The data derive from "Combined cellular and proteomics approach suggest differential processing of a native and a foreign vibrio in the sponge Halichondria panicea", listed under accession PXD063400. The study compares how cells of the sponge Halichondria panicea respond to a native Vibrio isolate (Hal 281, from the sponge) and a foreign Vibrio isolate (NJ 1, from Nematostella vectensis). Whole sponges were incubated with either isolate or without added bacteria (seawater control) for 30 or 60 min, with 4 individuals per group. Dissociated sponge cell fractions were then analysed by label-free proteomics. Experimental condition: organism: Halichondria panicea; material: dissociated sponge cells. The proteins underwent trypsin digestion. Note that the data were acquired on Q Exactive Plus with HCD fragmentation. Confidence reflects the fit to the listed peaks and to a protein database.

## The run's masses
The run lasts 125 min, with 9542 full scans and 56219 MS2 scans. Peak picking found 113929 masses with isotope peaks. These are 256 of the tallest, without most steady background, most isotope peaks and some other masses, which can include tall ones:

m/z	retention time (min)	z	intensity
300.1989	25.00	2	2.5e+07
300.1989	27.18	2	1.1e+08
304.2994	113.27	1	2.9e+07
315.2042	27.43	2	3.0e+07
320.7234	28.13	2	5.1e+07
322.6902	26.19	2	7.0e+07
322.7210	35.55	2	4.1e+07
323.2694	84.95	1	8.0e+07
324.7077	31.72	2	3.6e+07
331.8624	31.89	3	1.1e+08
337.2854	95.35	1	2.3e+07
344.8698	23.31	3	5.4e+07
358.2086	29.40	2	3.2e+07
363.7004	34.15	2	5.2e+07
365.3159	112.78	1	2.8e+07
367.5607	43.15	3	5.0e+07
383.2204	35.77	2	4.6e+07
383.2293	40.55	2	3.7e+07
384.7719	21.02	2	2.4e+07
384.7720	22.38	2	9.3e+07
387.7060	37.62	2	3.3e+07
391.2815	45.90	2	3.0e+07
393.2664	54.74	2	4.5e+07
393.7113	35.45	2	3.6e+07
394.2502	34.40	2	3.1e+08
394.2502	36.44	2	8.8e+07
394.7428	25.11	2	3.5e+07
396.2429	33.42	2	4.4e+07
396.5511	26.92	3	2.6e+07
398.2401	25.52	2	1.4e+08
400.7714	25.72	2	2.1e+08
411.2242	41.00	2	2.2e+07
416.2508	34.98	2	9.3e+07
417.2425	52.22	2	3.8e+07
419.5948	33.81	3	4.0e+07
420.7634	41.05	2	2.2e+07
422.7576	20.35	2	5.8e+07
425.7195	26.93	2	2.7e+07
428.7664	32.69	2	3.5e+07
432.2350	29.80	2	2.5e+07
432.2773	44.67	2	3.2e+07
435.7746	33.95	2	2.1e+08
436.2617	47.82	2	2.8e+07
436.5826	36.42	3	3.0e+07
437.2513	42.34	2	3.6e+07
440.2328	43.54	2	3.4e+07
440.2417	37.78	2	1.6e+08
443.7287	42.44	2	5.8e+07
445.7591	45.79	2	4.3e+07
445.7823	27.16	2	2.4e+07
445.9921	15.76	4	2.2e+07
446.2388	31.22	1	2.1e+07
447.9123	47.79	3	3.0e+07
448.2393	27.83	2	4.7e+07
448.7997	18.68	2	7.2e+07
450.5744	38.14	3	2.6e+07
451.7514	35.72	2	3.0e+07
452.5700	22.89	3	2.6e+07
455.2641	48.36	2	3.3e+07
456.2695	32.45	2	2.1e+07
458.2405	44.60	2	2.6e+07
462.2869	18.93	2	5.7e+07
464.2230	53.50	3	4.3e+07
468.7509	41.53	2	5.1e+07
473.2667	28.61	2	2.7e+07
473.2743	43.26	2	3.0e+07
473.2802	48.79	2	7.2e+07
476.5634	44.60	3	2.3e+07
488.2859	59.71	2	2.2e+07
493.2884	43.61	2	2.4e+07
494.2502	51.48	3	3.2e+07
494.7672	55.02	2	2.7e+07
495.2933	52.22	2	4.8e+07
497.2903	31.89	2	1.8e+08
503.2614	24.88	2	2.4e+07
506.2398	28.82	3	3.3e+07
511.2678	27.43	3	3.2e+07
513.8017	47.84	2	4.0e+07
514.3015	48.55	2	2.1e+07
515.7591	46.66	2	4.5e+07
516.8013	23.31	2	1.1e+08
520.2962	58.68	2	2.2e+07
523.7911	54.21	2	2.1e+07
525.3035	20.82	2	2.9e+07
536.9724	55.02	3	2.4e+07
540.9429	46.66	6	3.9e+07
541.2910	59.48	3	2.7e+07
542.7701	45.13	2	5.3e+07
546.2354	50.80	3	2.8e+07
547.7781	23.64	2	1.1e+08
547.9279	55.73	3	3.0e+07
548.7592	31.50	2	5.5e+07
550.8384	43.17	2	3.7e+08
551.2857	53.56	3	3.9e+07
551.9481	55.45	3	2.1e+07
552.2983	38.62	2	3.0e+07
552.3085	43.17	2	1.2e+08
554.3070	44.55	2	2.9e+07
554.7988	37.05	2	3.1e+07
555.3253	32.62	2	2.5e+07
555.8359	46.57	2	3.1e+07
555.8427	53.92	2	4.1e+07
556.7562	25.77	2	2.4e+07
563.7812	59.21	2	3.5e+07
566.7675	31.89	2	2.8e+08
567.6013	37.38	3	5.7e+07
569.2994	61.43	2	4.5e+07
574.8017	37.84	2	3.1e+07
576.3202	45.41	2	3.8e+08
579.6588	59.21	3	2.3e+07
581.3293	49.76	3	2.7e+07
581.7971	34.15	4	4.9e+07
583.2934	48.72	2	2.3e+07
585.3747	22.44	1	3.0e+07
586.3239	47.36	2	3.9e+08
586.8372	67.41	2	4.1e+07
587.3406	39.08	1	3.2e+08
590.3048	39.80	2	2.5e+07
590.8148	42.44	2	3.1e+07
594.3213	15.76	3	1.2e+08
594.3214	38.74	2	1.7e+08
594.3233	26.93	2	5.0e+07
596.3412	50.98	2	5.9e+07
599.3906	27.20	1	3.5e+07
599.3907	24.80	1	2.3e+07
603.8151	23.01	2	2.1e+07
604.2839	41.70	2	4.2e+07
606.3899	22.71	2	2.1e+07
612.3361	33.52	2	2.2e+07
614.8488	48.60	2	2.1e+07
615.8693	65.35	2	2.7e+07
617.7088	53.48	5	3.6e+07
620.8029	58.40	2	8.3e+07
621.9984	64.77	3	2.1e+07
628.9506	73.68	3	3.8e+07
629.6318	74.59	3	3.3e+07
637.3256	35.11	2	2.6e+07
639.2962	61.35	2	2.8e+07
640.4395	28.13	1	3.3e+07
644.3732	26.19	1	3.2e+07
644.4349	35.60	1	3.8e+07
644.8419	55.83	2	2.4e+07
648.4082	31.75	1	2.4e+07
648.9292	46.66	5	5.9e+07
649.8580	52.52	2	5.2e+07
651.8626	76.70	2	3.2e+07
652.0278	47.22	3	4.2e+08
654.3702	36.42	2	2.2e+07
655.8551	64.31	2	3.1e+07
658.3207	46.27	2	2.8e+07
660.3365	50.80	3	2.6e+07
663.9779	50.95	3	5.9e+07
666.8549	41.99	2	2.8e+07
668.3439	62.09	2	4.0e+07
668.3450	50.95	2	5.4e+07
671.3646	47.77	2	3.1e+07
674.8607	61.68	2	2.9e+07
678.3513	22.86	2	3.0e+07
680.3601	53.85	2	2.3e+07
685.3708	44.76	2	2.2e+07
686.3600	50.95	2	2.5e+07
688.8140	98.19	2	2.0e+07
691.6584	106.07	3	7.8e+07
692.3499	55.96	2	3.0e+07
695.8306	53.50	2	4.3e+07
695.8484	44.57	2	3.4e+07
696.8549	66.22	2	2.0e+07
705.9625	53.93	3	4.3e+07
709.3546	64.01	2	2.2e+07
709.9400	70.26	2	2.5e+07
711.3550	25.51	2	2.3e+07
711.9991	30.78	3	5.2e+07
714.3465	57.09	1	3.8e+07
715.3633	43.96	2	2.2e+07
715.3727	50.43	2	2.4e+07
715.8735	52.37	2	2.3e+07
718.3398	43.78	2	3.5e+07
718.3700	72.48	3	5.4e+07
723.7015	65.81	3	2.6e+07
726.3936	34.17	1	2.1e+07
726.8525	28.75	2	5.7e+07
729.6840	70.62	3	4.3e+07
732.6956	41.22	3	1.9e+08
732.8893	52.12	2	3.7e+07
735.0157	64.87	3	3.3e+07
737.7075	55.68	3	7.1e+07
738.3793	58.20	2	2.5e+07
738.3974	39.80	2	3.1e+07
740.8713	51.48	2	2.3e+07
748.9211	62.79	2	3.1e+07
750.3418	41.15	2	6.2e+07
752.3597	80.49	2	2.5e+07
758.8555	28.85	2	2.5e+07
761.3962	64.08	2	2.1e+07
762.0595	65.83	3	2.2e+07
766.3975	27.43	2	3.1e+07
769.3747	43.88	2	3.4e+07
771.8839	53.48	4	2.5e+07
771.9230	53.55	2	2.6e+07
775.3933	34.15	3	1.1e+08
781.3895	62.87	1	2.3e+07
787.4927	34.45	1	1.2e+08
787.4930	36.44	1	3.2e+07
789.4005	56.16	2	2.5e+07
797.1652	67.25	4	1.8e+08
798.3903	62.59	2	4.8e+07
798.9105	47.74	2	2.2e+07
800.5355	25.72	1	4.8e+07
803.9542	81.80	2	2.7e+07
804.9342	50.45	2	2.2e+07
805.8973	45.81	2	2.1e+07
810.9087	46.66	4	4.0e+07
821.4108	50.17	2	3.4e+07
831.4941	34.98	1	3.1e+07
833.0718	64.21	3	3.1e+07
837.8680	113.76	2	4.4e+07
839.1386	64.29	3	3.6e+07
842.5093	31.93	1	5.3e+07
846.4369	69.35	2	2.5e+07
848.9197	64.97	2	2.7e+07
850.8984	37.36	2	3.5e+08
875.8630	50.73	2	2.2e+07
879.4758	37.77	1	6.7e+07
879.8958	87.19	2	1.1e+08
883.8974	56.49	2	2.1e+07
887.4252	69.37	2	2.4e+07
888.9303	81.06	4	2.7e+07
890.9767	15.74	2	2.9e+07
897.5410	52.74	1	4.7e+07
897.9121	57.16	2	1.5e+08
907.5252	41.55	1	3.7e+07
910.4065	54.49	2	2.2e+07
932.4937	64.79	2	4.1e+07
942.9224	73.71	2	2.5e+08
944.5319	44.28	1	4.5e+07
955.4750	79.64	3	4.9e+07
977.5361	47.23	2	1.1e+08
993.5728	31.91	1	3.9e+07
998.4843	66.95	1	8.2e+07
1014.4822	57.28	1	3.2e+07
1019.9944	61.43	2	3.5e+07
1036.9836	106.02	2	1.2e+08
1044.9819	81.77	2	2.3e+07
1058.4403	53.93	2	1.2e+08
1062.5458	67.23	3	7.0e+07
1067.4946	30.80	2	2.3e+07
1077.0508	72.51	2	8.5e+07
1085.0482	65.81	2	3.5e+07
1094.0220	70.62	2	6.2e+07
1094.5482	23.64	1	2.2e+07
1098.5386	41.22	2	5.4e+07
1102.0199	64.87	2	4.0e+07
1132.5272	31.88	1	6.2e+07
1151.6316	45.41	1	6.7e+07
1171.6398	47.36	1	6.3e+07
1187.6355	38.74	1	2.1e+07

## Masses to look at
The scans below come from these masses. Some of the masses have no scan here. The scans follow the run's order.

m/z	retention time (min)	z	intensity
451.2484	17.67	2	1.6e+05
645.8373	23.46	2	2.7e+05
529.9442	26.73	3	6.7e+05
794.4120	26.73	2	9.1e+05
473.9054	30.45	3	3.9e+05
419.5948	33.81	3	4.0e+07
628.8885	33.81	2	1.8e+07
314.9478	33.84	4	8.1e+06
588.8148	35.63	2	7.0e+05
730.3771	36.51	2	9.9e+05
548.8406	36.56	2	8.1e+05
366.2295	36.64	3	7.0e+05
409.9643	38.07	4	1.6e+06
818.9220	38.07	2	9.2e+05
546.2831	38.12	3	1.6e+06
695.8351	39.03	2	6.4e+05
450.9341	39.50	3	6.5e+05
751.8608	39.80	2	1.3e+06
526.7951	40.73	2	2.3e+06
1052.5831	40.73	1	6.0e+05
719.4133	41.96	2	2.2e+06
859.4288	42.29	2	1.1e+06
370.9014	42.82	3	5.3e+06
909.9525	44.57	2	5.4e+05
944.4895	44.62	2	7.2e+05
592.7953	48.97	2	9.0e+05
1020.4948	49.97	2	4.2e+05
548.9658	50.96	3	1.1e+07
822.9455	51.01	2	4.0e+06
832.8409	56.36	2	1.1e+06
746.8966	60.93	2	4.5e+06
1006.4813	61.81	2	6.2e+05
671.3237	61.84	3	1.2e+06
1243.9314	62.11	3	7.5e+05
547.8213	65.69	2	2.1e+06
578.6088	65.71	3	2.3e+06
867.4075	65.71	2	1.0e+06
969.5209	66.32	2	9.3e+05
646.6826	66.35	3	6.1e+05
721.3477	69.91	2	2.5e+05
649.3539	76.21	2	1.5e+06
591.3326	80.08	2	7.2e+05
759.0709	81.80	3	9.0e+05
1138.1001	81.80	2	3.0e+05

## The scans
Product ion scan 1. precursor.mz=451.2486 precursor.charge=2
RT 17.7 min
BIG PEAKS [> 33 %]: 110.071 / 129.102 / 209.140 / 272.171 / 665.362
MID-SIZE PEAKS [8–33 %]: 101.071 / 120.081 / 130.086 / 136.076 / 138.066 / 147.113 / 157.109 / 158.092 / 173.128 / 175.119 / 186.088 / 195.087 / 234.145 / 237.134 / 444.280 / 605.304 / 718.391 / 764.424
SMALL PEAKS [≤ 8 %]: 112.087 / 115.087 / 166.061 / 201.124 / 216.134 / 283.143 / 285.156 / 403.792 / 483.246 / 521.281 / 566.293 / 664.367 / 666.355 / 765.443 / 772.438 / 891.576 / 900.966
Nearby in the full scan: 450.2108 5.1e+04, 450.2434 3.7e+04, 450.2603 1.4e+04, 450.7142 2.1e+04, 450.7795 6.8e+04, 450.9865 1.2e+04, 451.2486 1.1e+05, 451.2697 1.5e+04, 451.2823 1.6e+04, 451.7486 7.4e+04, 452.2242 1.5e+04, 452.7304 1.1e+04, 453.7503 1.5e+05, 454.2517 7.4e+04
Peaks accounted for:
101.071,imm Q
110.071,imm H
120.081,imm F
129.102,y(1)-18
130.086,y(1)-17
147.113,y(1)
158.092,int(GQ-28)
186.088,int(GQ)
209.140,a(2)
216.134,y(2)-18
234.145,y(2)
237.134,b(2)
285.156,int(VGQ)
521.281,b(5)
566.293,y(5)
665.362,y(6)
764.424,y(7)
Peptide candidates:
* HVVGQFSK 99%

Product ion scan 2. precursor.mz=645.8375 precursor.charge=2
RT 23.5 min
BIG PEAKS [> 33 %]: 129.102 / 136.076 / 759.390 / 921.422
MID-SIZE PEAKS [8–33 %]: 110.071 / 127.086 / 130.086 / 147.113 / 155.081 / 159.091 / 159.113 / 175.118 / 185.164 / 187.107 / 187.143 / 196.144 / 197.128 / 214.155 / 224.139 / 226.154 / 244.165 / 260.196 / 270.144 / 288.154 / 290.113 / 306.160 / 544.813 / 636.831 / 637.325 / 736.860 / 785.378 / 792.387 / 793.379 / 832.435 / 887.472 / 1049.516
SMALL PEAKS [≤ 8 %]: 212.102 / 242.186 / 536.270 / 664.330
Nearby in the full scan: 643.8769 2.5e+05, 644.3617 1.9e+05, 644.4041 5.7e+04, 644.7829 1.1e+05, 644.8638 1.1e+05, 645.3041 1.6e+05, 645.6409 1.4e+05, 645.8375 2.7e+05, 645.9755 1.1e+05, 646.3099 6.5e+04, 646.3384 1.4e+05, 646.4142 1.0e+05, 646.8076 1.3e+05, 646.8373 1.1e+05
Peaks accounted for:
175.118,y(1)
214.155,a(2)
224.139,b(2)-18
306.160,y(2)
536.270,y(4)
636.831,prec-18^2+
637.325,prec-17^2+
664.330,y(5)
792.387,y(6)
921.422,y(7)
1049.516,y(8)
Peptide candidates:
* QLKEQQMVMR 99%

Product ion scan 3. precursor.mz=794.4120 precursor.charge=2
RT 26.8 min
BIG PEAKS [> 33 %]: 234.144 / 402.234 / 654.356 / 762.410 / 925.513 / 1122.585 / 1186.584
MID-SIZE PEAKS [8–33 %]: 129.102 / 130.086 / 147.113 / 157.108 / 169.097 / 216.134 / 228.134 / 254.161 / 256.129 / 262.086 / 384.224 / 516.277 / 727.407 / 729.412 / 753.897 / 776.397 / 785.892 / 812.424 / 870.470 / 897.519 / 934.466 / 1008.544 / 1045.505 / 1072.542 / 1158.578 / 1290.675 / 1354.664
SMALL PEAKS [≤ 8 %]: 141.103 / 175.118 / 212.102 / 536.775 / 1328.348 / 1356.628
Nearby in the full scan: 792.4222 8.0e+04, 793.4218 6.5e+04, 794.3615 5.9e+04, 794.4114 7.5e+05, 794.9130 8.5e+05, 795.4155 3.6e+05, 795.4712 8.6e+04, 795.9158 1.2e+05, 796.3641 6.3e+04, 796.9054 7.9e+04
Peaks accounted for:
129.102,y(1)-18
130.086,y(1)-17
141.103,int(PA-28)
147.113,y(1)
169.097,int(PA)
212.102,int(NP)
216.134,y(2)-18
234.144,y(2)
254.161,b(2)
256.129,int(PAS)
262.086,int(M[+15.9949]N)
384.224,y(4)-18
402.234,y(4)
516.277,y(5)
536.775,b(10)^2+
654.356,b(6)
762.410,prec-64^2+
776.397,y(7)
785.892,prec-17^2+
812.424,b(8)
870.470,y(9)-64
897.519,a(9)
925.513,b(9)
934.466,y(9)
1008.544,b(10)-64
1045.505,y(10)-18
1072.542,b(10)
1122.585,b(11)-64
1186.584,b(11)
1290.675,b(13)-64
Peptide candidates:
* RPISAESAIM[+15.9949]NPASK 99%

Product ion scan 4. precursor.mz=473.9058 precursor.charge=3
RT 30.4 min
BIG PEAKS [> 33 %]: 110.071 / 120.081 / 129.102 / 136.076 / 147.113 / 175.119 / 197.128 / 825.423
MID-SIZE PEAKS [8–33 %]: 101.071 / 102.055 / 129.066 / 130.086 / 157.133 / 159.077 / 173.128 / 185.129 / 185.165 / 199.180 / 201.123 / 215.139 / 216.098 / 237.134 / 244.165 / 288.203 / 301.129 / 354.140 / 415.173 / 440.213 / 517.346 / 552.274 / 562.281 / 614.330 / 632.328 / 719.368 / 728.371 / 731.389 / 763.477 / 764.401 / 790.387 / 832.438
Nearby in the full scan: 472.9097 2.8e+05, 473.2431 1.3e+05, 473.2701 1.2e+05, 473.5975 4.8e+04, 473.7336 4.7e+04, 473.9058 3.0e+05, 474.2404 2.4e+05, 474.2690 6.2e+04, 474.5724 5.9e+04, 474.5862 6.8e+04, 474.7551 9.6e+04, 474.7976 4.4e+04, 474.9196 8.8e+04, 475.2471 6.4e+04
Peaks accounted for: none
Peptide candidates: unidentified

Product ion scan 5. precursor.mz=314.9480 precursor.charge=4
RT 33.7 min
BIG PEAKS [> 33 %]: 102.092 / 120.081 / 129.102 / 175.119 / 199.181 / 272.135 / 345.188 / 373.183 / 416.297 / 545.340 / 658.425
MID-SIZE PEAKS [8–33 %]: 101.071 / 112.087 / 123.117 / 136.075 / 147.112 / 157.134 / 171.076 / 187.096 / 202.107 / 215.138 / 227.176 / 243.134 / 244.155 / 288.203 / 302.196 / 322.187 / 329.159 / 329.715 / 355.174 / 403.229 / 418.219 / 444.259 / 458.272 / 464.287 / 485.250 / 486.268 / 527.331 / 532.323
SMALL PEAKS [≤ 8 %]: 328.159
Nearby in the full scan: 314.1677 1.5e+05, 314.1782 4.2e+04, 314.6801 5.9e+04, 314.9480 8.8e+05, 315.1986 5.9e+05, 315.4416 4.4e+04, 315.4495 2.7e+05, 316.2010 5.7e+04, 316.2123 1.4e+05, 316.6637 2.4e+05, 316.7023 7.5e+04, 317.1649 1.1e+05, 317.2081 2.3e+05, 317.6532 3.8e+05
Peaks accounted for:
112.087,imm R-17
175.119,y(1)
187.096,b(3)^2+
199.181,int(LL-28)
215.138,int(TL)
227.176,int(LL)
243.134,int(LE)
272.135,b(2)
329.715,y(5)^2+
345.188,a(3)
355.174,b(3)-18
373.183,b(3)
416.297,y(3)
458.272,a(4)
486.268,b(4)
527.331,y(4)-18
545.340,y(4)
658.425,y(5)
Peptide candidates:
* RDTLLLELKR 98%

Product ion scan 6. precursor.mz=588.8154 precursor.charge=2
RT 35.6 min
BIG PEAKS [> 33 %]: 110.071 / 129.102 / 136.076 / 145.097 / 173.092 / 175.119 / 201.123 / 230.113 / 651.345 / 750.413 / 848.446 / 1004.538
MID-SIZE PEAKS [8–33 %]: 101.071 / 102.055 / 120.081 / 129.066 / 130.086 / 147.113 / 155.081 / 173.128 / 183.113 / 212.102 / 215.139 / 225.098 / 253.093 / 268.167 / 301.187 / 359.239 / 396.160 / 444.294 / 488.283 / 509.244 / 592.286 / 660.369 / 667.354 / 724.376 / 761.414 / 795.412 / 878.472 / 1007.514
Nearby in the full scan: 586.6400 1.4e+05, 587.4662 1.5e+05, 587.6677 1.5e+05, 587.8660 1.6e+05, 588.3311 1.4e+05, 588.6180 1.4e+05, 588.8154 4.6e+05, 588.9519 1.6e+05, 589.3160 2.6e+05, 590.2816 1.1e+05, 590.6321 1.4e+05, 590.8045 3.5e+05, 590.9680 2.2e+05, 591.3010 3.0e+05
Peaks accounted for:
145.097,a(2)
155.081,b(2)-18
173.092,b(2)
175.119,y(1)
212.102,b(3)-18
230.113,b(3)
444.294,y(4)
660.369,y(6)
761.414,y(7)
848.446,y(8)
1004.538,y(10)
Peptide candidates:
* TAGVSTTDLVGR 99%

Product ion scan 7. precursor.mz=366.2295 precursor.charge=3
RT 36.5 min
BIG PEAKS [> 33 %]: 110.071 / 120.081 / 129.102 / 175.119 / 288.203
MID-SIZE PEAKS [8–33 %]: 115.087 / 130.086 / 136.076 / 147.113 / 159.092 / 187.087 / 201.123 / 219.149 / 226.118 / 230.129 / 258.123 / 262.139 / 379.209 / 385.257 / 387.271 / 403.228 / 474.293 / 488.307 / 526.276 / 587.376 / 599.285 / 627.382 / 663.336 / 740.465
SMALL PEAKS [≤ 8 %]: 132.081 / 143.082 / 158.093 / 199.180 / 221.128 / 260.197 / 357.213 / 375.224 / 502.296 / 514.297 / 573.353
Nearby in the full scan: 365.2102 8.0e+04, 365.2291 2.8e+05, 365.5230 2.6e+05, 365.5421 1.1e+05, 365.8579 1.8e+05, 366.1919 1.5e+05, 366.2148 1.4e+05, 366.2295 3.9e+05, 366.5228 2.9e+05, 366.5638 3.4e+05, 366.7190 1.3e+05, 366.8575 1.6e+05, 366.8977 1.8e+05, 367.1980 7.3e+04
Peaks accounted for:
158.093,y(1)-17
175.119,y(1)
201.123,a(2)
288.203,y(2)
357.213,b(3)
385.257,y(3)
514.297,y(4)
627.382,y(5)
740.465,y(6)
Peptide candidates:
* LDKIIEPLR 99%

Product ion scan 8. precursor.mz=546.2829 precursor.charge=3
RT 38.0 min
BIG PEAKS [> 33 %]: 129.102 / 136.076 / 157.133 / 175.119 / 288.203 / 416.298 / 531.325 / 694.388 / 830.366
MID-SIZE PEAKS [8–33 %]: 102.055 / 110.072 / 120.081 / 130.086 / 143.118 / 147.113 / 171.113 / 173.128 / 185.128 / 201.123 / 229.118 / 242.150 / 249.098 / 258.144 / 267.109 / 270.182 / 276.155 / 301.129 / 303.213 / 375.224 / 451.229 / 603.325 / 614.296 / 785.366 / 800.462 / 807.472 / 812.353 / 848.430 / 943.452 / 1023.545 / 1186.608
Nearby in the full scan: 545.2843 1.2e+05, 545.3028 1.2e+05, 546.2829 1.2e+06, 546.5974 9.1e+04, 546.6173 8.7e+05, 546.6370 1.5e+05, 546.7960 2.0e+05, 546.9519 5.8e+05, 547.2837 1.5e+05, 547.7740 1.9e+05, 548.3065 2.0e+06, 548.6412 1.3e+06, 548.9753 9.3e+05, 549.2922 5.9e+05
Peaks accounted for:
102.055,imm E
110.072,imm H
136.076,imm Y
157.133,a(2)
175.119,y(1)
185.128,b(2)
201.123,int(DL-28)
229.118,int(DL)
249.098,int(EH-18)
267.109,int(EH)
301.129,int(HY)
303.213,y(2)
416.298,y(3)
451.229,b(4)
531.325,y(4)
614.296,b(5)
694.388,y(5)
807.472,y(6)
812.353,b(7)-18
830.366,b(7)
943.452,b(8)
1023.545,y(8)
1186.608,y(9)
Peptide candidates:
* ALEHYTDLYDIKR 99%

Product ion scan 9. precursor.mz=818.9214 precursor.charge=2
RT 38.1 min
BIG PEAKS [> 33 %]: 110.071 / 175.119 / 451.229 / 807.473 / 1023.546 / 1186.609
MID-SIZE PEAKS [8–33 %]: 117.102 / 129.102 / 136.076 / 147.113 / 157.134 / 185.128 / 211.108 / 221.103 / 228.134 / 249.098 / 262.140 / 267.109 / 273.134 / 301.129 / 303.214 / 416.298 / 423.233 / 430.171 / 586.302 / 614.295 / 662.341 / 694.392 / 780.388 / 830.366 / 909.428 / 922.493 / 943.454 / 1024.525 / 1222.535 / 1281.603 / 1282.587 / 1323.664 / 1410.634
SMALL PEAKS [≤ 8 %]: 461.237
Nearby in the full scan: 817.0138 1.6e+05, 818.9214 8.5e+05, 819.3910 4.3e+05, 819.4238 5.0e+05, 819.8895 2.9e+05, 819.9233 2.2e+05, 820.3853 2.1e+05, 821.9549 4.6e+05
The same neutral mass as scan 8, in a different charge state and at about the same time. Shared peaks include scan 8's b(8), y(1), y(2), y(3), y(5), y(6), y(8) and y(9).
Peaks accounted for:
110.071,imm H
136.076,imm Y
157.134,a(2)
175.119,y(1)
185.128,b(2)
249.098,int(EH-18)
267.109,int(EH)
273.134,int(HY-28)
301.129,int(HY)
303.214,y(2)
416.298,y(3)
423.233,a(4)
430.171,int(EHY)
451.229,b(4)
586.302,a(5)
614.295,b(5)
662.341,y(10)^2+
694.392,y(5)
807.473,y(6)
830.366,b(7)
922.493,y(7)
943.454,b(8)
1023.546,y(8)
1186.609,y(9)
1323.664,y(10)
Peptide candidates:
* ALEHYTDLYDIKR 99%

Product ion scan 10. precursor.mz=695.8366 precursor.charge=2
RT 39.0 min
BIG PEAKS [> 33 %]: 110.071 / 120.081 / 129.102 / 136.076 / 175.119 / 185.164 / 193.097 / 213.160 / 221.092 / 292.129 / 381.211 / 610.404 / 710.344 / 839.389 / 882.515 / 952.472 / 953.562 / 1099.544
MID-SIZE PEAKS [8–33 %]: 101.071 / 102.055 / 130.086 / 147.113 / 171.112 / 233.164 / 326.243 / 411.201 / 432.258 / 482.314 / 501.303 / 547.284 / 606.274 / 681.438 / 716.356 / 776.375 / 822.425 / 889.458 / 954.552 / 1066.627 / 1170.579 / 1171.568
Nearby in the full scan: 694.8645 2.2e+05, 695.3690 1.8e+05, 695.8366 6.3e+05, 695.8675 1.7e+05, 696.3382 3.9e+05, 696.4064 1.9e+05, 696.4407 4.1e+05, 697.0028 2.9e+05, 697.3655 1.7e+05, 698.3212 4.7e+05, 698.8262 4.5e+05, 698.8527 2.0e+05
Peaks accounted for:
102.055,imm E
120.081,imm F
136.076,imm Y
175.119,y(1)
193.097,a(2)
221.092,b(2)
292.129,b(3)
547.284,y(4)
710.344,y(5)
839.389,y(6)
952.472,y(7)
1099.544,y(8)
1170.579,y(9)
Peptide candidates:
* GYAFIEYKDER 98%

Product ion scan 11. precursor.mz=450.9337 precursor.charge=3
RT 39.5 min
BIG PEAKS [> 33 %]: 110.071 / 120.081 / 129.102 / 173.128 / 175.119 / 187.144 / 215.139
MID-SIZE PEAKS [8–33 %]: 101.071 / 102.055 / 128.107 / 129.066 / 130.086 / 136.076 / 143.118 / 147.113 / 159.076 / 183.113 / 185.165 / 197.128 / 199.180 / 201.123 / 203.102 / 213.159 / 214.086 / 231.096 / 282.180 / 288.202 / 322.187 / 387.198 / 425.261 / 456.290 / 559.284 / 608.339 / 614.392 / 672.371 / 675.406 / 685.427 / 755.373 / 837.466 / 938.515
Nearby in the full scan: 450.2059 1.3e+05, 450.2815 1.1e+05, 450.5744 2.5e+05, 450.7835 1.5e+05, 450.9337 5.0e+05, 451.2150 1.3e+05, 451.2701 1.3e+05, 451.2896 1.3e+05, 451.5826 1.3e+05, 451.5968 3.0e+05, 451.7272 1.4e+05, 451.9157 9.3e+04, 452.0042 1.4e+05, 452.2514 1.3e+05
Peaks accounted for:
110.071,imm H
173.128,a(2)
175.119,y(1)
183.113,b(2)-18
201.123,b(2)
282.180,b(3)-18
425.261,y(3)
837.466,y(8)
938.515,y(9)
Peptide candidates:
* VTVLTGGANILHR 90%

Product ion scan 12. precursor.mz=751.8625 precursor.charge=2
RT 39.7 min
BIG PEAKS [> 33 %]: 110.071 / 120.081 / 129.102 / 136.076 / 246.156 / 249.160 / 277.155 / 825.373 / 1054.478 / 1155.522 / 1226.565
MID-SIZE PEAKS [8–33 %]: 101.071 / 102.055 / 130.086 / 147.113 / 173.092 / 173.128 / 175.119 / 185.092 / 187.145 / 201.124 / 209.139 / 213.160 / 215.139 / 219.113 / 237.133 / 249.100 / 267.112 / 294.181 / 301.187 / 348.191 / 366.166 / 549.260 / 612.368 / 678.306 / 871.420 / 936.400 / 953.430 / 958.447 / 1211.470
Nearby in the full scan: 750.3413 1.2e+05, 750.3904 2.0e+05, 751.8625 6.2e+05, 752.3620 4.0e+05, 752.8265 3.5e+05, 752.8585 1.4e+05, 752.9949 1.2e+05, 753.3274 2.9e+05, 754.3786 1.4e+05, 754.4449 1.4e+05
Peaks accounted for:
101.071,imm Q
102.055,imm E
120.081,imm F
136.076,imm Y
173.092,int(AT)
175.119,y(1)
246.156,y(2)
249.160,a(2)
277.155,b(2)
348.191,b(3)
549.260,y(5)
678.306,y(6)
825.373,y(7)
936.400,y(8)-17
953.430,y(8)
1054.478,y(9)
1155.522,y(10)
1226.565,y(11)
Peptide candidates:
* YLATTQFESTDAR 99%

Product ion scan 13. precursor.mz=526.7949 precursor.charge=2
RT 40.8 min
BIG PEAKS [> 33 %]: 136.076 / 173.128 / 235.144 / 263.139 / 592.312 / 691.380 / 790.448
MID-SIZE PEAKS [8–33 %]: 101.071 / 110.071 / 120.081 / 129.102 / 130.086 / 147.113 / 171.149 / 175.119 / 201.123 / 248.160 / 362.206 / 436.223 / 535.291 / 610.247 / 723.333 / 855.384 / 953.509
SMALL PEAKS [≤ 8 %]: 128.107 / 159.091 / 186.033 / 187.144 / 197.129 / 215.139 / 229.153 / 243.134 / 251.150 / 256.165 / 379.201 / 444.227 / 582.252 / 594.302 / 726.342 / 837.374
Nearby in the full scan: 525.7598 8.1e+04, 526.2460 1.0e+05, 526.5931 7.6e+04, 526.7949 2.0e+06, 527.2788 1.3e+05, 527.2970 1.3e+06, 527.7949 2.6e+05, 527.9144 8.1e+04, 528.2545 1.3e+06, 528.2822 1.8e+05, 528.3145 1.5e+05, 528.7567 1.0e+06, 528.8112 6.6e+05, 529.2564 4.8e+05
Peaks accounted for:
129.102,y(1)-18
130.086,y(1)-17
136.076,imm Y
147.113,y(1)
235.144,a(2)
248.160,y(2)
256.165,int(VVG)
263.139,b(2)
362.206,b(3)
379.201,y(3)
436.223,y(4)
535.291,y(5)
592.312,y(6)
691.380,y(7)
790.448,y(8)
953.509,y(9)
Peptide candidates:
* VYVVGVGMTK 99%

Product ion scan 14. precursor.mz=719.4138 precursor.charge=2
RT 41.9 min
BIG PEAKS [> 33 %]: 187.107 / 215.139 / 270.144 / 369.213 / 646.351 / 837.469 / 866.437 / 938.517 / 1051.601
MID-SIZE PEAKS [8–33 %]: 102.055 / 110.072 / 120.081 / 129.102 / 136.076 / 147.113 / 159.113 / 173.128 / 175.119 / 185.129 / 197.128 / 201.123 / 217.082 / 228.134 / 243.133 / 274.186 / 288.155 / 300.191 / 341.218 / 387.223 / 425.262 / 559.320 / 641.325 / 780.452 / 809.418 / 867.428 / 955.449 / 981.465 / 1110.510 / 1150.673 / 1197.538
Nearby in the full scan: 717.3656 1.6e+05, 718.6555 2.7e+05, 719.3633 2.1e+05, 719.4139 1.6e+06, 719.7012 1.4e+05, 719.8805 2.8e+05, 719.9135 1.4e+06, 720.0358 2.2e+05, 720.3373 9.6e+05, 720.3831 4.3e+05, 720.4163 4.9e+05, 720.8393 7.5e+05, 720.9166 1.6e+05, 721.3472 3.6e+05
Against scan 11, this peptide measures about 87.03 Da heavier. The peaks in common include that scan's y(1), y(3), y(8) and y(9). Shifted by that mass: that scan's b(2) to 288.155 (b(3) here).
Peaks accounted for:
110.072,imm H
159.113,a(2)
173.128,int(VT-28)
175.119,y(1)
187.107,b(2)
197.128,int(LT-18)
201.123,int(VT)
215.139,int(LT)
228.134,int(NI)
270.144,b(3)-18
288.155,b(3)
300.191,int(VTV)
341.218,int(NIL)
369.213,b(4)-18
387.223,b(4)
425.262,y(3)
780.452,y(7)
837.469,y(8)
938.517,y(9)
1051.601,y(10)
1150.673,y(11)
Peptide candidates:
* SVTVLTGGANILHR 99%

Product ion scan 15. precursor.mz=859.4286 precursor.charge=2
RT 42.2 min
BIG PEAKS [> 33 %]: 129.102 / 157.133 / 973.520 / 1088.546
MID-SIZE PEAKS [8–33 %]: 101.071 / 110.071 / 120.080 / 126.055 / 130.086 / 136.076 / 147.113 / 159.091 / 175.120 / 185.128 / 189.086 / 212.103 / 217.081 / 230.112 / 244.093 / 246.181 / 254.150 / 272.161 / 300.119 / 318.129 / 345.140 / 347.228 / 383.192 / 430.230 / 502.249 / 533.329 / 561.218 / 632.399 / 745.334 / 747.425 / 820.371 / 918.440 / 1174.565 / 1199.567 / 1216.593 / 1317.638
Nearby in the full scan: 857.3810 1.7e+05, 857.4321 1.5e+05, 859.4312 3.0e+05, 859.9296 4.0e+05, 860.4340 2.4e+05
Peaks accounted for:
101.071,imm Q
129.102,y(1)-18
130.086,y(1)-17
147.113,y(1)
157.133,a(2)
185.128,b(2)
189.086,int(SE-28)
212.103,int(TQ-18)
217.081,int(SE)
230.112,int(TQ)
244.093,int(QD)
246.181,y(2)
254.150,b(3)-18
272.161,b(3)
300.119,int(SET-18)
318.129,int(SET)
345.140,int(TQD)
347.228,y(3)
383.192,b(4)-18
430.230,y(8)-17^2+
502.249,b(5)
533.329,y(5)
745.334,b(7)
973.520,y(9)
1088.546,y(10)
1199.567,y(11)-17
1216.593,y(11)
1317.638,y(12)
Peptide candidates:
* ALSETQDPDDISVTVK 99%

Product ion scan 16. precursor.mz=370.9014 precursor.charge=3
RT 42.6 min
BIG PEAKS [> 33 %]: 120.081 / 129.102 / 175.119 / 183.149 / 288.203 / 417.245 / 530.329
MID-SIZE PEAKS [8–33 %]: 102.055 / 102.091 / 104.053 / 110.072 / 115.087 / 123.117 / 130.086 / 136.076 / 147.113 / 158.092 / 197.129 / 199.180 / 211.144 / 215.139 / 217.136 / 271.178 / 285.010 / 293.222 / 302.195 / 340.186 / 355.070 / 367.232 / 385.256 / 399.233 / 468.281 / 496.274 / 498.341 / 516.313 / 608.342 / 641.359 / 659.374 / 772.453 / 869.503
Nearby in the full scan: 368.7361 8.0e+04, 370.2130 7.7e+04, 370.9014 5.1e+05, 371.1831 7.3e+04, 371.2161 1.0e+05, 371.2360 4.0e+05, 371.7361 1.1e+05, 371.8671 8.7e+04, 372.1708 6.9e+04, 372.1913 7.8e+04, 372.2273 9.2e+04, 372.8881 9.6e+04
Peaks accounted for:
102.055,imm E
158.092,y(1)-17
175.119,y(1)
340.186,int(LPE)
399.233,y(3)-18
417.245,y(3)
468.281,b(4)
530.329,y(4)
772.453,y(6)
869.503,y(7)
Peptide candidates:
* KLPELILER 60%
* KLPELIELR 35%

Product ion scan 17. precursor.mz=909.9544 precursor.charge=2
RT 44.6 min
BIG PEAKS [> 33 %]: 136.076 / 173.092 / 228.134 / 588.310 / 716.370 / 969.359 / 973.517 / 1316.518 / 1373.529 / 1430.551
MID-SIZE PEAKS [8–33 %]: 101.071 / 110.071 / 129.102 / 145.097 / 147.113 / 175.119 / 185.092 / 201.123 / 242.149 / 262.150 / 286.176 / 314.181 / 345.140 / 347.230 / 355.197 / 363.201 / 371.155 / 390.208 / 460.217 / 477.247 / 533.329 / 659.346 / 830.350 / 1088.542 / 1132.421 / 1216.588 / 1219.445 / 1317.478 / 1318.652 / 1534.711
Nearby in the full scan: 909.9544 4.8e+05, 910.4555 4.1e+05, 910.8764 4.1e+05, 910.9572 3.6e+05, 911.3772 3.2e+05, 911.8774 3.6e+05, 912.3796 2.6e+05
Compared with scan 15, this peptide measures about 101.05 Da heavier. Recurring here: scan 15's y(1), y(3), y(5), y(9), y(10) and y(11). Moved by the same mass: scan 15's b(2) to 286.176 (b(3) here).
Peaks accounted for:
101.071,imm Q
129.102,y(1)-18
145.097,a(2)
147.113,y(1)
173.092,b(2)
286.176,b(3)
345.140,int(TQD)
347.230,y(3)
355.197,b(4)-18
533.329,y(5)
973.517,y(9)
1088.542,y(10)
1216.588,y(11)
Peptide candidates:
* TALSETQDPDDISVTVK 99%

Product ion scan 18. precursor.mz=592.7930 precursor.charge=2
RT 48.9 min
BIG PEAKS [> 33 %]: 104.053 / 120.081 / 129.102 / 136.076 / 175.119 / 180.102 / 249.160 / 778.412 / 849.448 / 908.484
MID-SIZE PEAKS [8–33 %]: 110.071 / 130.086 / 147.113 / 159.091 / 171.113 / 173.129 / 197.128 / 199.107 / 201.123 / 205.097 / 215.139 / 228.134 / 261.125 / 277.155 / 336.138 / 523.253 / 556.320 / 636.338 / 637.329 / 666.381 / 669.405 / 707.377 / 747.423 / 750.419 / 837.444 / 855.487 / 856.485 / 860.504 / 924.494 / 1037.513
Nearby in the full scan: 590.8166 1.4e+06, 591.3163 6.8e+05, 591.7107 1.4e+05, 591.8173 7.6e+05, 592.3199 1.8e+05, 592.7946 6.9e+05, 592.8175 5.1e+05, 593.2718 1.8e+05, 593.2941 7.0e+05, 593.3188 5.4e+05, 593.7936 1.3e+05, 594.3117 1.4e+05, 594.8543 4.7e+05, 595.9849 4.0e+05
Peaks accounted for:
104.053,imm M
120.081,imm F
129.102,y(1)-18
130.086,y(1)-17
147.113,y(1)
205.097,b(2)
336.138,b(3)
523.253,y(5)
636.338,y(6)
707.377,y(7)
778.412,y(8)
849.448,y(9)
1037.513,y(11)
Peptide candidates:
* FGMAAALAGTM[+15.9949]K 99%

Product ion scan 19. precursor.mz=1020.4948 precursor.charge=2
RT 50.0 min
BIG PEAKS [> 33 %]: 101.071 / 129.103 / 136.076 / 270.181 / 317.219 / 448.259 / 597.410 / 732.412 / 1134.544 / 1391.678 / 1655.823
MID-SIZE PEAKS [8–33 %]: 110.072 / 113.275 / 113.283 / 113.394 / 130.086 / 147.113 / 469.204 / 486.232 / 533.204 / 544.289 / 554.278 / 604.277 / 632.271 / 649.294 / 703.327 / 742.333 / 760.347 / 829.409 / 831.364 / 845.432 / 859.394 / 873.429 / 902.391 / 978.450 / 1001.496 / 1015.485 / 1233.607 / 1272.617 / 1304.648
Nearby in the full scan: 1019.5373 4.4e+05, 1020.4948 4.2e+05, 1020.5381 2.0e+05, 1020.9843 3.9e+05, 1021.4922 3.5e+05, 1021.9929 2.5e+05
Peaks accounted for:
101.071,imm Q
110.072,imm H
136.076,imm Y
533.204,b(5)-17
632.271,b(6)-17
649.294,b(6)
859.394,y(8)-18
978.450,y(9)
1134.544,y(11)
1233.607,y(12)
1304.648,y(13)
1391.678,y(14)
Peptide candidates:
* YSQGNVSAVGVTYDGHTALT 90%

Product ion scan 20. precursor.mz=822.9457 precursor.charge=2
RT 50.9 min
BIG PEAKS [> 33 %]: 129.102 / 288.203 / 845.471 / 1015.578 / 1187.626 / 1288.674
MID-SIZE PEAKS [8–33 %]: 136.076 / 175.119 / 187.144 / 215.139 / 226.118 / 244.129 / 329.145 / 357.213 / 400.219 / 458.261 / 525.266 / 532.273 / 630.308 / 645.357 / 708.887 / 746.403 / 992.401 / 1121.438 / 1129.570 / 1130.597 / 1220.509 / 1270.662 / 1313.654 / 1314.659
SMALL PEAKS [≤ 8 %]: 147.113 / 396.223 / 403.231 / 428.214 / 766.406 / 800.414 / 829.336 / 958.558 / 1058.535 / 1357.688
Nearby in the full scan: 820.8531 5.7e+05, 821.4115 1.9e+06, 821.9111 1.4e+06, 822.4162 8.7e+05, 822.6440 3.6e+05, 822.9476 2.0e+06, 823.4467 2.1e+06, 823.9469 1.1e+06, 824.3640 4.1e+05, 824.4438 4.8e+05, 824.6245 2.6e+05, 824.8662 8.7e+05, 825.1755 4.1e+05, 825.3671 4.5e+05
Peaks accounted for:
175.119,y(1)
187.144,int(IT-28)
215.139,int(IT)
244.129,int(DK)
288.203,y(2)
329.145,int(GDGV)
357.213,b(3)
403.231,y(3)
458.261,b(4)
532.273,y(4)
630.308,b(6)
645.357,y(5)
708.887,y(13)^2+
746.403,y(6)
766.406,y(14)^2+
958.558,y(8)
1015.578,y(9)
1130.597,y(10)
1187.626,y(11)
1270.662,y(12)-18
1288.674,y(12)
1357.688,b(13)
Peptide candidates:
* LDKTGDGVITIEDLR 85%
* LDKTGDGIVTIEDLR 10%

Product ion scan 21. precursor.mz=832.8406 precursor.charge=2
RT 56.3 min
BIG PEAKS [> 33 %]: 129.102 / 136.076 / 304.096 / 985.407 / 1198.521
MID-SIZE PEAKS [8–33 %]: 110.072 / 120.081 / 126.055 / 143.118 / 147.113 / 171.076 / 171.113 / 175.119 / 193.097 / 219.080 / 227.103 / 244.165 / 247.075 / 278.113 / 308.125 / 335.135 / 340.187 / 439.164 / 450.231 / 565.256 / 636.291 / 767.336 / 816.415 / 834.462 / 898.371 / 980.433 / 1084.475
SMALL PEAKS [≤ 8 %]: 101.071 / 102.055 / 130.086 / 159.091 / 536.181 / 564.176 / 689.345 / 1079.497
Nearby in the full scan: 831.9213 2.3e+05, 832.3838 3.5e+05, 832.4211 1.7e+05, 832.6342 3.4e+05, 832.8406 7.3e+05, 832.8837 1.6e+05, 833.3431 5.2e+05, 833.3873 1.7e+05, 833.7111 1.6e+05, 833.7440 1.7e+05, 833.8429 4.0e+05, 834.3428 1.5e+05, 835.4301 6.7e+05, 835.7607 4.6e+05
Peaks accounted for:
136.076,imm Y
175.119,y(1)
219.080,a(2)
247.075,b(2)
278.113,int(YN)
304.096,b(3)
335.135,int(GYN)
450.231,y(4)
564.176,b(5)-17
565.256,y(5)
636.291,y(6)
767.336,y(7)
898.371,y(8)
985.407,y(9)
1084.475,y(10)
1198.521,y(11)
Peptide candidates:
* DMGYNVSMMADSTSR 90%

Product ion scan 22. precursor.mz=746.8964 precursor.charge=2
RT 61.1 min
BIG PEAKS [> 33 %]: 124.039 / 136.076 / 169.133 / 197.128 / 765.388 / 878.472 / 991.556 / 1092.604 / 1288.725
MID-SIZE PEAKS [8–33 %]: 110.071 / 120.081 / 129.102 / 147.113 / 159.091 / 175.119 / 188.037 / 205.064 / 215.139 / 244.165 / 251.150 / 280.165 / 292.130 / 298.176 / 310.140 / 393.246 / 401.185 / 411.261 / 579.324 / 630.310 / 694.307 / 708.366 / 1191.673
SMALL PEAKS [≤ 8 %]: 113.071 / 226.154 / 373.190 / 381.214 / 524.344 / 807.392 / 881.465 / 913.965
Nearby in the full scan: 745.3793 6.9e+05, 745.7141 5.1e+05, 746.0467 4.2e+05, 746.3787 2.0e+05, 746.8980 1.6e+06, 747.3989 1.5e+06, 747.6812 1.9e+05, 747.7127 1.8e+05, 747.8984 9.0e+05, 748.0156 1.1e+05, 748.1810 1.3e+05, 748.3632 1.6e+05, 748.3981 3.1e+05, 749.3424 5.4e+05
Peaks accounted for:
120.081,imm F
205.064,b(2)
401.185,b(4)
991.556,y(9)
1092.604,y(10)
1191.673,y(11)
1288.725,y(12)
Peptide candidates:
* GM[+15.9949]PVTARVVFVFGP 35%

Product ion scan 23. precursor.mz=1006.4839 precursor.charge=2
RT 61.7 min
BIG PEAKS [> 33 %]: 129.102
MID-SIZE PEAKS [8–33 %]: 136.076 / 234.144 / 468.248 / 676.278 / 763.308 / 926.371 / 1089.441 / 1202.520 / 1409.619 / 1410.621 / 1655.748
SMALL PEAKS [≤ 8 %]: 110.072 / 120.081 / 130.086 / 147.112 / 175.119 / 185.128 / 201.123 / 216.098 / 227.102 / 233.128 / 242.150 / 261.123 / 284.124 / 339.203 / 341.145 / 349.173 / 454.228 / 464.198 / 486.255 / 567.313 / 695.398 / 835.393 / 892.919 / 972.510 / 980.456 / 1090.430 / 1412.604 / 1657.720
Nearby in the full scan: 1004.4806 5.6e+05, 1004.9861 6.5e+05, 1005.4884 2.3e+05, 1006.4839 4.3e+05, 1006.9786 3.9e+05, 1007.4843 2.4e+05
Peaks accounted for:
129.102,y(1)-18
130.086,y(1)-17
136.076,imm Y
147.112,y(1)
201.123,a(2)
234.144,y(2)
339.203,b(3)-18
341.145,int(PEN)
349.173,y(3)
454.228,int(PENL)
464.198,y(4)
567.313,int(PENLL)
676.278,y(6)
763.308,y(7)
926.371,y(8)
1089.441,y(9)
1202.520,y(10)
1412.604,y(12)-17
1655.748,y(14)
Peptide candidates:
* DLKPENLLYYSPDDDSK 95%

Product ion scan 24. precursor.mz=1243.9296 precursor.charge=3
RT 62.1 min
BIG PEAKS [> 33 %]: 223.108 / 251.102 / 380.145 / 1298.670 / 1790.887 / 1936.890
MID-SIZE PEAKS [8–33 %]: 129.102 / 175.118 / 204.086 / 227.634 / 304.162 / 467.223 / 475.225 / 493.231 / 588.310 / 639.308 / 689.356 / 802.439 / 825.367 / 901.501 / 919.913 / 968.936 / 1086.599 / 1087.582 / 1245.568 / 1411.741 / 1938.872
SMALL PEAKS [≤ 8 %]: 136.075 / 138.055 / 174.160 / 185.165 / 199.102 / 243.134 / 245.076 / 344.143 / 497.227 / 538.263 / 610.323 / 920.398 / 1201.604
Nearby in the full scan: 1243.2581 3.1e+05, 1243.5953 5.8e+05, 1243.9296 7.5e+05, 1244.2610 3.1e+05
Peaks accounted for:
136.075,imm Y
175.118,y(1)
223.108,int(SY-28)
243.134,int(LE)
251.102,int(SY)
304.162,y(2)
380.145,int(SYE)
475.225,y(4)
493.231,int(SYEL)
588.310,y(5)
689.356,y(6)
802.439,y(7)
901.501,y(8)
1086.599,y(10)
1201.604,y(11)
1298.670,y(12)
1411.741,y(13)
1790.887,y(16)
Peptide candidates:
* LDFEQEM[+15.9949]ATAAASTSLEKSYELPDGQVITIGNER 90%

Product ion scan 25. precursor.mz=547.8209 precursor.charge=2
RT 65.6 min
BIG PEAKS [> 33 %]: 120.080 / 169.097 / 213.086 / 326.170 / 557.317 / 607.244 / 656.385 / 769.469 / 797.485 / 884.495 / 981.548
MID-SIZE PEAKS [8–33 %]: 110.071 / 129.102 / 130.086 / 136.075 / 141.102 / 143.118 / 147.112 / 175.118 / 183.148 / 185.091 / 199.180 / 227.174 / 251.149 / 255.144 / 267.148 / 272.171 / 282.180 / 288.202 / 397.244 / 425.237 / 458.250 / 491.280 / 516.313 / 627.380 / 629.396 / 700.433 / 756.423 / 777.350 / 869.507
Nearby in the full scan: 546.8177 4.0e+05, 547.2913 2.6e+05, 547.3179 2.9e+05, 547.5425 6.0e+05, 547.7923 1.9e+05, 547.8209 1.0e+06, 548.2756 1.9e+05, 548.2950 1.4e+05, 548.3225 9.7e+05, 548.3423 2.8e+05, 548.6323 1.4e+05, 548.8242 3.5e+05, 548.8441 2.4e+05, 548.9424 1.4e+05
Peaks accounted for:
175.118,y(1)
183.148,a(2)
255.144,y(2)-17
272.171,y(2)
326.170,b(3)
425.237,int(PDLV)
458.250,y(3)
491.280,y(8)^2+
557.317,y(4)
656.385,y(5)
769.469,y(6)
884.495,y(7)
981.548,y(8)
Peptide candidates:
* IPDLVVWPR 99%

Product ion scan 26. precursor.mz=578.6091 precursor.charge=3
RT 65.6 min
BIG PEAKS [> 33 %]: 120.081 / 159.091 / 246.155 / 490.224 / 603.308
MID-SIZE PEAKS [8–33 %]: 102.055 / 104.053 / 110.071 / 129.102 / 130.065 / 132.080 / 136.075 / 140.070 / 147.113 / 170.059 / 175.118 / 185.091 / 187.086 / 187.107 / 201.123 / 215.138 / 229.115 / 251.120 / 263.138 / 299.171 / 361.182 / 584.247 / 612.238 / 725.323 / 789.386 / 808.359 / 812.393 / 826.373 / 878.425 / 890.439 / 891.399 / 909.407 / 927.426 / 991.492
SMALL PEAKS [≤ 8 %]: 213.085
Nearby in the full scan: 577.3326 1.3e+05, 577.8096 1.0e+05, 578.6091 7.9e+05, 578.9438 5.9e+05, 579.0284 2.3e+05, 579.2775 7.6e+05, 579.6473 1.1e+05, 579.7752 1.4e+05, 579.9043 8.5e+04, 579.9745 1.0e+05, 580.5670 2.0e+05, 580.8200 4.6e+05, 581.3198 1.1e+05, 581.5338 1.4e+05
Peaks accounted for:
102.055,a(1)
110.071,imm H
120.081,imm F
159.091,imm W
175.118,y(1)
213.085,b(2)-18
215.138,int(LT)
246.155,y(2)
361.182,y(3)
490.224,y(4)
603.308,y(5)
612.238,b(5)-18
725.323,b(6)-18
789.386,y(6)
826.373,b(7)-18
890.439,y(7)
927.426,b(8)-18
Peptide candidates:
* ETFN[+0.9840]HLTTWLEDAR 95%

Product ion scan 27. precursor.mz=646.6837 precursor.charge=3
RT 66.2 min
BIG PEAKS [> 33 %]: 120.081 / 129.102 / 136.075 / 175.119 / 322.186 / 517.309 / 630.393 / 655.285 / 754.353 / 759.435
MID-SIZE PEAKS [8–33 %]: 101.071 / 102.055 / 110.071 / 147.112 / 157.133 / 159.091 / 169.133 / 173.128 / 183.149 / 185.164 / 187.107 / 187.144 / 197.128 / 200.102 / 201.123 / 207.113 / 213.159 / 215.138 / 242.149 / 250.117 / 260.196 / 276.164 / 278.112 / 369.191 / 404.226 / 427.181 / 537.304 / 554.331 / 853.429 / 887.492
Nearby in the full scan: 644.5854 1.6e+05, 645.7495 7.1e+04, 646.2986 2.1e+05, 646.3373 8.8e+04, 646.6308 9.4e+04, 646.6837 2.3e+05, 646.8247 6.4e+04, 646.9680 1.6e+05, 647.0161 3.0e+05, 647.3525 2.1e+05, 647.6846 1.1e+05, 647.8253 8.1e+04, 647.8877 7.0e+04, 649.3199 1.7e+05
Peaks accounted for:
101.071,a(1)
102.055,imm E
175.119,y(1)
242.149,b(2)
276.164,y(2)
404.226,y(3)
427.181,int(PVDD)
517.309,y(4)
537.304,b(5)-17
554.331,b(5)
630.393,y(5)
759.435,y(6)
887.492,y(7)
Peptide candidates:
* QLLQAPVDDAQEILQTR 99%

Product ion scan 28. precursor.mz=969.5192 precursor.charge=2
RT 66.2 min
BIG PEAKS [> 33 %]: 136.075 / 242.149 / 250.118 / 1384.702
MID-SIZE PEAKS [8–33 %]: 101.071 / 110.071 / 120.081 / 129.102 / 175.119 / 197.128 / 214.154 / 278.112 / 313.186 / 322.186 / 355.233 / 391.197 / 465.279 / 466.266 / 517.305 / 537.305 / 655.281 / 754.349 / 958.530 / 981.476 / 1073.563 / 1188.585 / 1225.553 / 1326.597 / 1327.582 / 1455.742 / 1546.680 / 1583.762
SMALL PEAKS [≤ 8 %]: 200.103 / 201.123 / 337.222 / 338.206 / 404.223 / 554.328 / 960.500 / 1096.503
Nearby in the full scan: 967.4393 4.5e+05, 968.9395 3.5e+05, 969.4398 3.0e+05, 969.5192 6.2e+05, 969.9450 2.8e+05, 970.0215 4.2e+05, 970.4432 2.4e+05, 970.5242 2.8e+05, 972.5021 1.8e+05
Same neutral mass as scan 27, in a different charge state and at about the same time. Shared peaks include that scan's b(2), b(5), y(1), y(3) and y(4).
Peaks accounted for:
101.071,a(1)
175.119,y(1)
197.128,int(PV)
200.103,int(QA)
214.154,a(2)
242.149,b(2)
313.186,int(LQA)
337.222,b(3)-18
338.206,b(3)-17
355.233,b(3)
404.223,y(3)
465.279,b(4)-18
466.266,b(4)-17
517.305,y(4)
537.305,b(5)-17
554.328,b(5)
958.530,y(8)
1073.563,y(9)
1188.585,y(10)
1384.702,y(12)
1455.742,y(13)
Peptide candidates:
* QLLQAPVDDAQEILQTR 99%

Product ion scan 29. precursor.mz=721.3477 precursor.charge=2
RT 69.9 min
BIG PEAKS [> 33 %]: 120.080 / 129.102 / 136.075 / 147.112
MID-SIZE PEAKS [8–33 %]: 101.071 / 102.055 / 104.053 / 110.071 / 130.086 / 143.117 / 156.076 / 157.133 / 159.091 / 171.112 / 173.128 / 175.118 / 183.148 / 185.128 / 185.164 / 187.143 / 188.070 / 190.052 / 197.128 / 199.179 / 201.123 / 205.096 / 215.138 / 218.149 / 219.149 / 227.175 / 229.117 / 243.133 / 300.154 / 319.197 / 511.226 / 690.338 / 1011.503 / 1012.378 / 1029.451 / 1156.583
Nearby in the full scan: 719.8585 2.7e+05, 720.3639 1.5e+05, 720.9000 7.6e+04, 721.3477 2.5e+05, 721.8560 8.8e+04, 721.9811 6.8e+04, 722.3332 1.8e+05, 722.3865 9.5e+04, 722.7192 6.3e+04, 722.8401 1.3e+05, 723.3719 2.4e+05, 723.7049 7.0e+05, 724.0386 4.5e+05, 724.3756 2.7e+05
Peaks accounted for:
102.055,imm E
110.071,imm H
120.080,imm F
156.076,y(1)
157.133,a(2)
185.128,b(2)
300.154,b(3)
511.226,y(5)
1029.451,y(9)
Peptide candidates:
* LADLEEFISGPNH 60%

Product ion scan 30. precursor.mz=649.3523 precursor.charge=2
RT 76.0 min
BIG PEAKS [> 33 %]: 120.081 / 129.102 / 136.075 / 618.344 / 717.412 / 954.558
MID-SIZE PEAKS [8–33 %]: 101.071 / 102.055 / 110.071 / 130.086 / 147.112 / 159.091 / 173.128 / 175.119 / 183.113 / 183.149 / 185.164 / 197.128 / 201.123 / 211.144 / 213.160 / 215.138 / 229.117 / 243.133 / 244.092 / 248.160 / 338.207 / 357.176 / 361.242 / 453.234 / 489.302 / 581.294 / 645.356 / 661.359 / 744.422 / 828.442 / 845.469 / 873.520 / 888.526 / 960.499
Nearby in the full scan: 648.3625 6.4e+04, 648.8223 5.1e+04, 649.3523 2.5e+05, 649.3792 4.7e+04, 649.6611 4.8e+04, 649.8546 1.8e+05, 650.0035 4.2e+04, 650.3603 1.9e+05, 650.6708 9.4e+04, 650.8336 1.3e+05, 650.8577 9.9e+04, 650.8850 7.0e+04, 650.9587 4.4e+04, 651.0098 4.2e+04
Peaks accounted for:
101.071,imm Q
102.055,imm E
129.102,y(1)-18
130.086,y(1)-17
147.112,y(1)
197.128,a(2)
248.160,y(2)
338.207,b(3)
357.176,int(LDQ)
361.242,y(3)
453.234,b(4)
489.302,y(4)
581.294,b(5)
618.344,y(5)
717.412,y(6)
828.442,y(7)-17
845.469,y(7)
960.499,y(8)
Peptide candidates:
* [-17.0265]-QLLDQVEQITK 99%

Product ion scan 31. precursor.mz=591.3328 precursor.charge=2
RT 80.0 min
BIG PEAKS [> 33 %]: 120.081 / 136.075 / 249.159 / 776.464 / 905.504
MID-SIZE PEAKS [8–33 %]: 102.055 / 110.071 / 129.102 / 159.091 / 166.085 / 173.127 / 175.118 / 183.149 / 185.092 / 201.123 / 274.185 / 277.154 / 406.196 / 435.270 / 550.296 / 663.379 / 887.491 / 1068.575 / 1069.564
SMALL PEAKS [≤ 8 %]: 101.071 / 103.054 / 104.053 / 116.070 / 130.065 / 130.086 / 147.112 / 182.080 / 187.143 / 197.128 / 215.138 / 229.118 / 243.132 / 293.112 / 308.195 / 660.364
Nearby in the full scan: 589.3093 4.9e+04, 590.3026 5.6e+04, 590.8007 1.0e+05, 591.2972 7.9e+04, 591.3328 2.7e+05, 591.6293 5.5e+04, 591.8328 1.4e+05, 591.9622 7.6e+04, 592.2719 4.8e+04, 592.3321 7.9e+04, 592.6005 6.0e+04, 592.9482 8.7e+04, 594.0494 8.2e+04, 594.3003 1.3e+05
Peaks accounted for:
102.055,imm E
120.081,imm F
136.075,imm Y
175.118,y(1)
201.123,int(LD-28)
215.138,a(2)
229.118,int(LD)
243.132,b(2)
249.159,int(YL-28)
277.154,int(YL)
293.112,int(EY)
406.196,b(3)
435.270,y(3)
550.296,y(4)
663.379,y(5)
776.464,y(6)
1068.575,y(8)
Peptide candidates:
* IEYLLDFLR 99%

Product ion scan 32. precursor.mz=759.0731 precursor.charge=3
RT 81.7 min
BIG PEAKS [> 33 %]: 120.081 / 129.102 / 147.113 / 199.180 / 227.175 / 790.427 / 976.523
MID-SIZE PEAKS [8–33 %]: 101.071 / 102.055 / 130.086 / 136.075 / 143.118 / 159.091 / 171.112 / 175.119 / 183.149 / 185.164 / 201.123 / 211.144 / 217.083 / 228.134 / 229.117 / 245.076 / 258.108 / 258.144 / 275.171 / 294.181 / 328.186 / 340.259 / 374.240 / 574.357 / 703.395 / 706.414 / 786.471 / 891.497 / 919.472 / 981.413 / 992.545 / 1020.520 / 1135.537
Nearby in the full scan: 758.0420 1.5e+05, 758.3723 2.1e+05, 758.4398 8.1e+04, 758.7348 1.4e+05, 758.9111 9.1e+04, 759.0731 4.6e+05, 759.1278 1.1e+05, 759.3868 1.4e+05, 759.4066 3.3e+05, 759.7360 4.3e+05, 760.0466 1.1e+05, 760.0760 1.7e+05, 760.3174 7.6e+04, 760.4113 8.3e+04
Peaks accounted for:
101.071,imm Q
102.055,imm E
199.180,a(2)
227.175,b(2)
228.134,y(2)-18
229.117,y(2)-17
328.186,y(3)-17
340.259,b(3)
574.357,y(5)
703.395,y(6)
790.427,y(7)
919.472,y(8)
1020.520,y(9)
1135.537,y(10)
Peptide candidates:
* ILLLDEATSALDTESEKTVQV 90%

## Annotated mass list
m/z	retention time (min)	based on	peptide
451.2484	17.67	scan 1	HVVGQFSK
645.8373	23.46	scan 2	QLKEQQMVMR
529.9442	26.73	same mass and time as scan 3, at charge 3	RPISAESAIM[+15.9949]NPASK
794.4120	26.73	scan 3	RPISAESAIM[+15.9949]NPASK
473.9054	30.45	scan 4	unlabelled
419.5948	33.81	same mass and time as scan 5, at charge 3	RDTLLLELKR
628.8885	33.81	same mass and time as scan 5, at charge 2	RDTLLLELKR
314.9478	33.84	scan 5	RDTLLLELKR
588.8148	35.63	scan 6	TAGVSTTDLVGR
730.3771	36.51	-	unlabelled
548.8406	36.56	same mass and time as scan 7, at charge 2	LDKIIEPLR
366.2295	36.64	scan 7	LDKIIEPLR
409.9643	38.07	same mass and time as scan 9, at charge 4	ALEHYTDLYDIKR
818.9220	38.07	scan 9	ALEHYTDLYDIKR
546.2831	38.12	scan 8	ALEHYTDLYDIKR
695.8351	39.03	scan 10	GYAFIEYKDER
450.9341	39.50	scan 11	VTVLTGGANILHR
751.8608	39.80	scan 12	YLATTQFESTDAR
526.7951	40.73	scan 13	VYVVGVGMTK
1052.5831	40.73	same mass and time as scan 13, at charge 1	VYVVGVGMTK
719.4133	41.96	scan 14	SVTVLTGGANILHR
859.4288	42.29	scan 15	ALSETQDPDDISVTVK
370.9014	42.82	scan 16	KLPELILER (uncertain)
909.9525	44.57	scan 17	TALSETQDPDDISVTVK
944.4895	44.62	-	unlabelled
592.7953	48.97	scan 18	FGMAAALAGTM[+15.9949]K
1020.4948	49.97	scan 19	YSQGNVSAVGVTYDGHTALT
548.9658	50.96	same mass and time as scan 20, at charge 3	LDKTGDGVITIEDLR
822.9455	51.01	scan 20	LDKTGDGVITIEDLR
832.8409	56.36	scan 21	DMGYNVSMMADSTSR
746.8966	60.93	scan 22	GM[+15.9949]PVTARVVFVFGP (only a guess)
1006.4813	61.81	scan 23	DLKPENLLYYSPDDDSK
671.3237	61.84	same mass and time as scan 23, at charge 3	DLKPENLLYYSPDDDSK
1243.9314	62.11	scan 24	LDFEQEM[+15.9949]ATAAASTSLEKSYELPDGQVITIGNER
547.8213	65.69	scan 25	IPDLVVWPR
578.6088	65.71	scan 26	ETFN[+0.9840]HLTTWLEDAR
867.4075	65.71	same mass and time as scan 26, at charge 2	ETFN[+0.9840]HLTTWLEDAR
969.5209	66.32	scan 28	QLLQAPVDDAQEILQTR
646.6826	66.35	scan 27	QLLQAPVDDAQEILQTR
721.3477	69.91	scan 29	LADLEEFISGPNH (uncertain)
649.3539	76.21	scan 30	[-17.0265]-QLLDQVEQITK
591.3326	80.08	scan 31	IEYLLDFLR
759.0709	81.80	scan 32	ILLLDEATSALDTESEKTVQV
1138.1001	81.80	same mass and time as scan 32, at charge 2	ILLLDEATSALDTESEKTVQV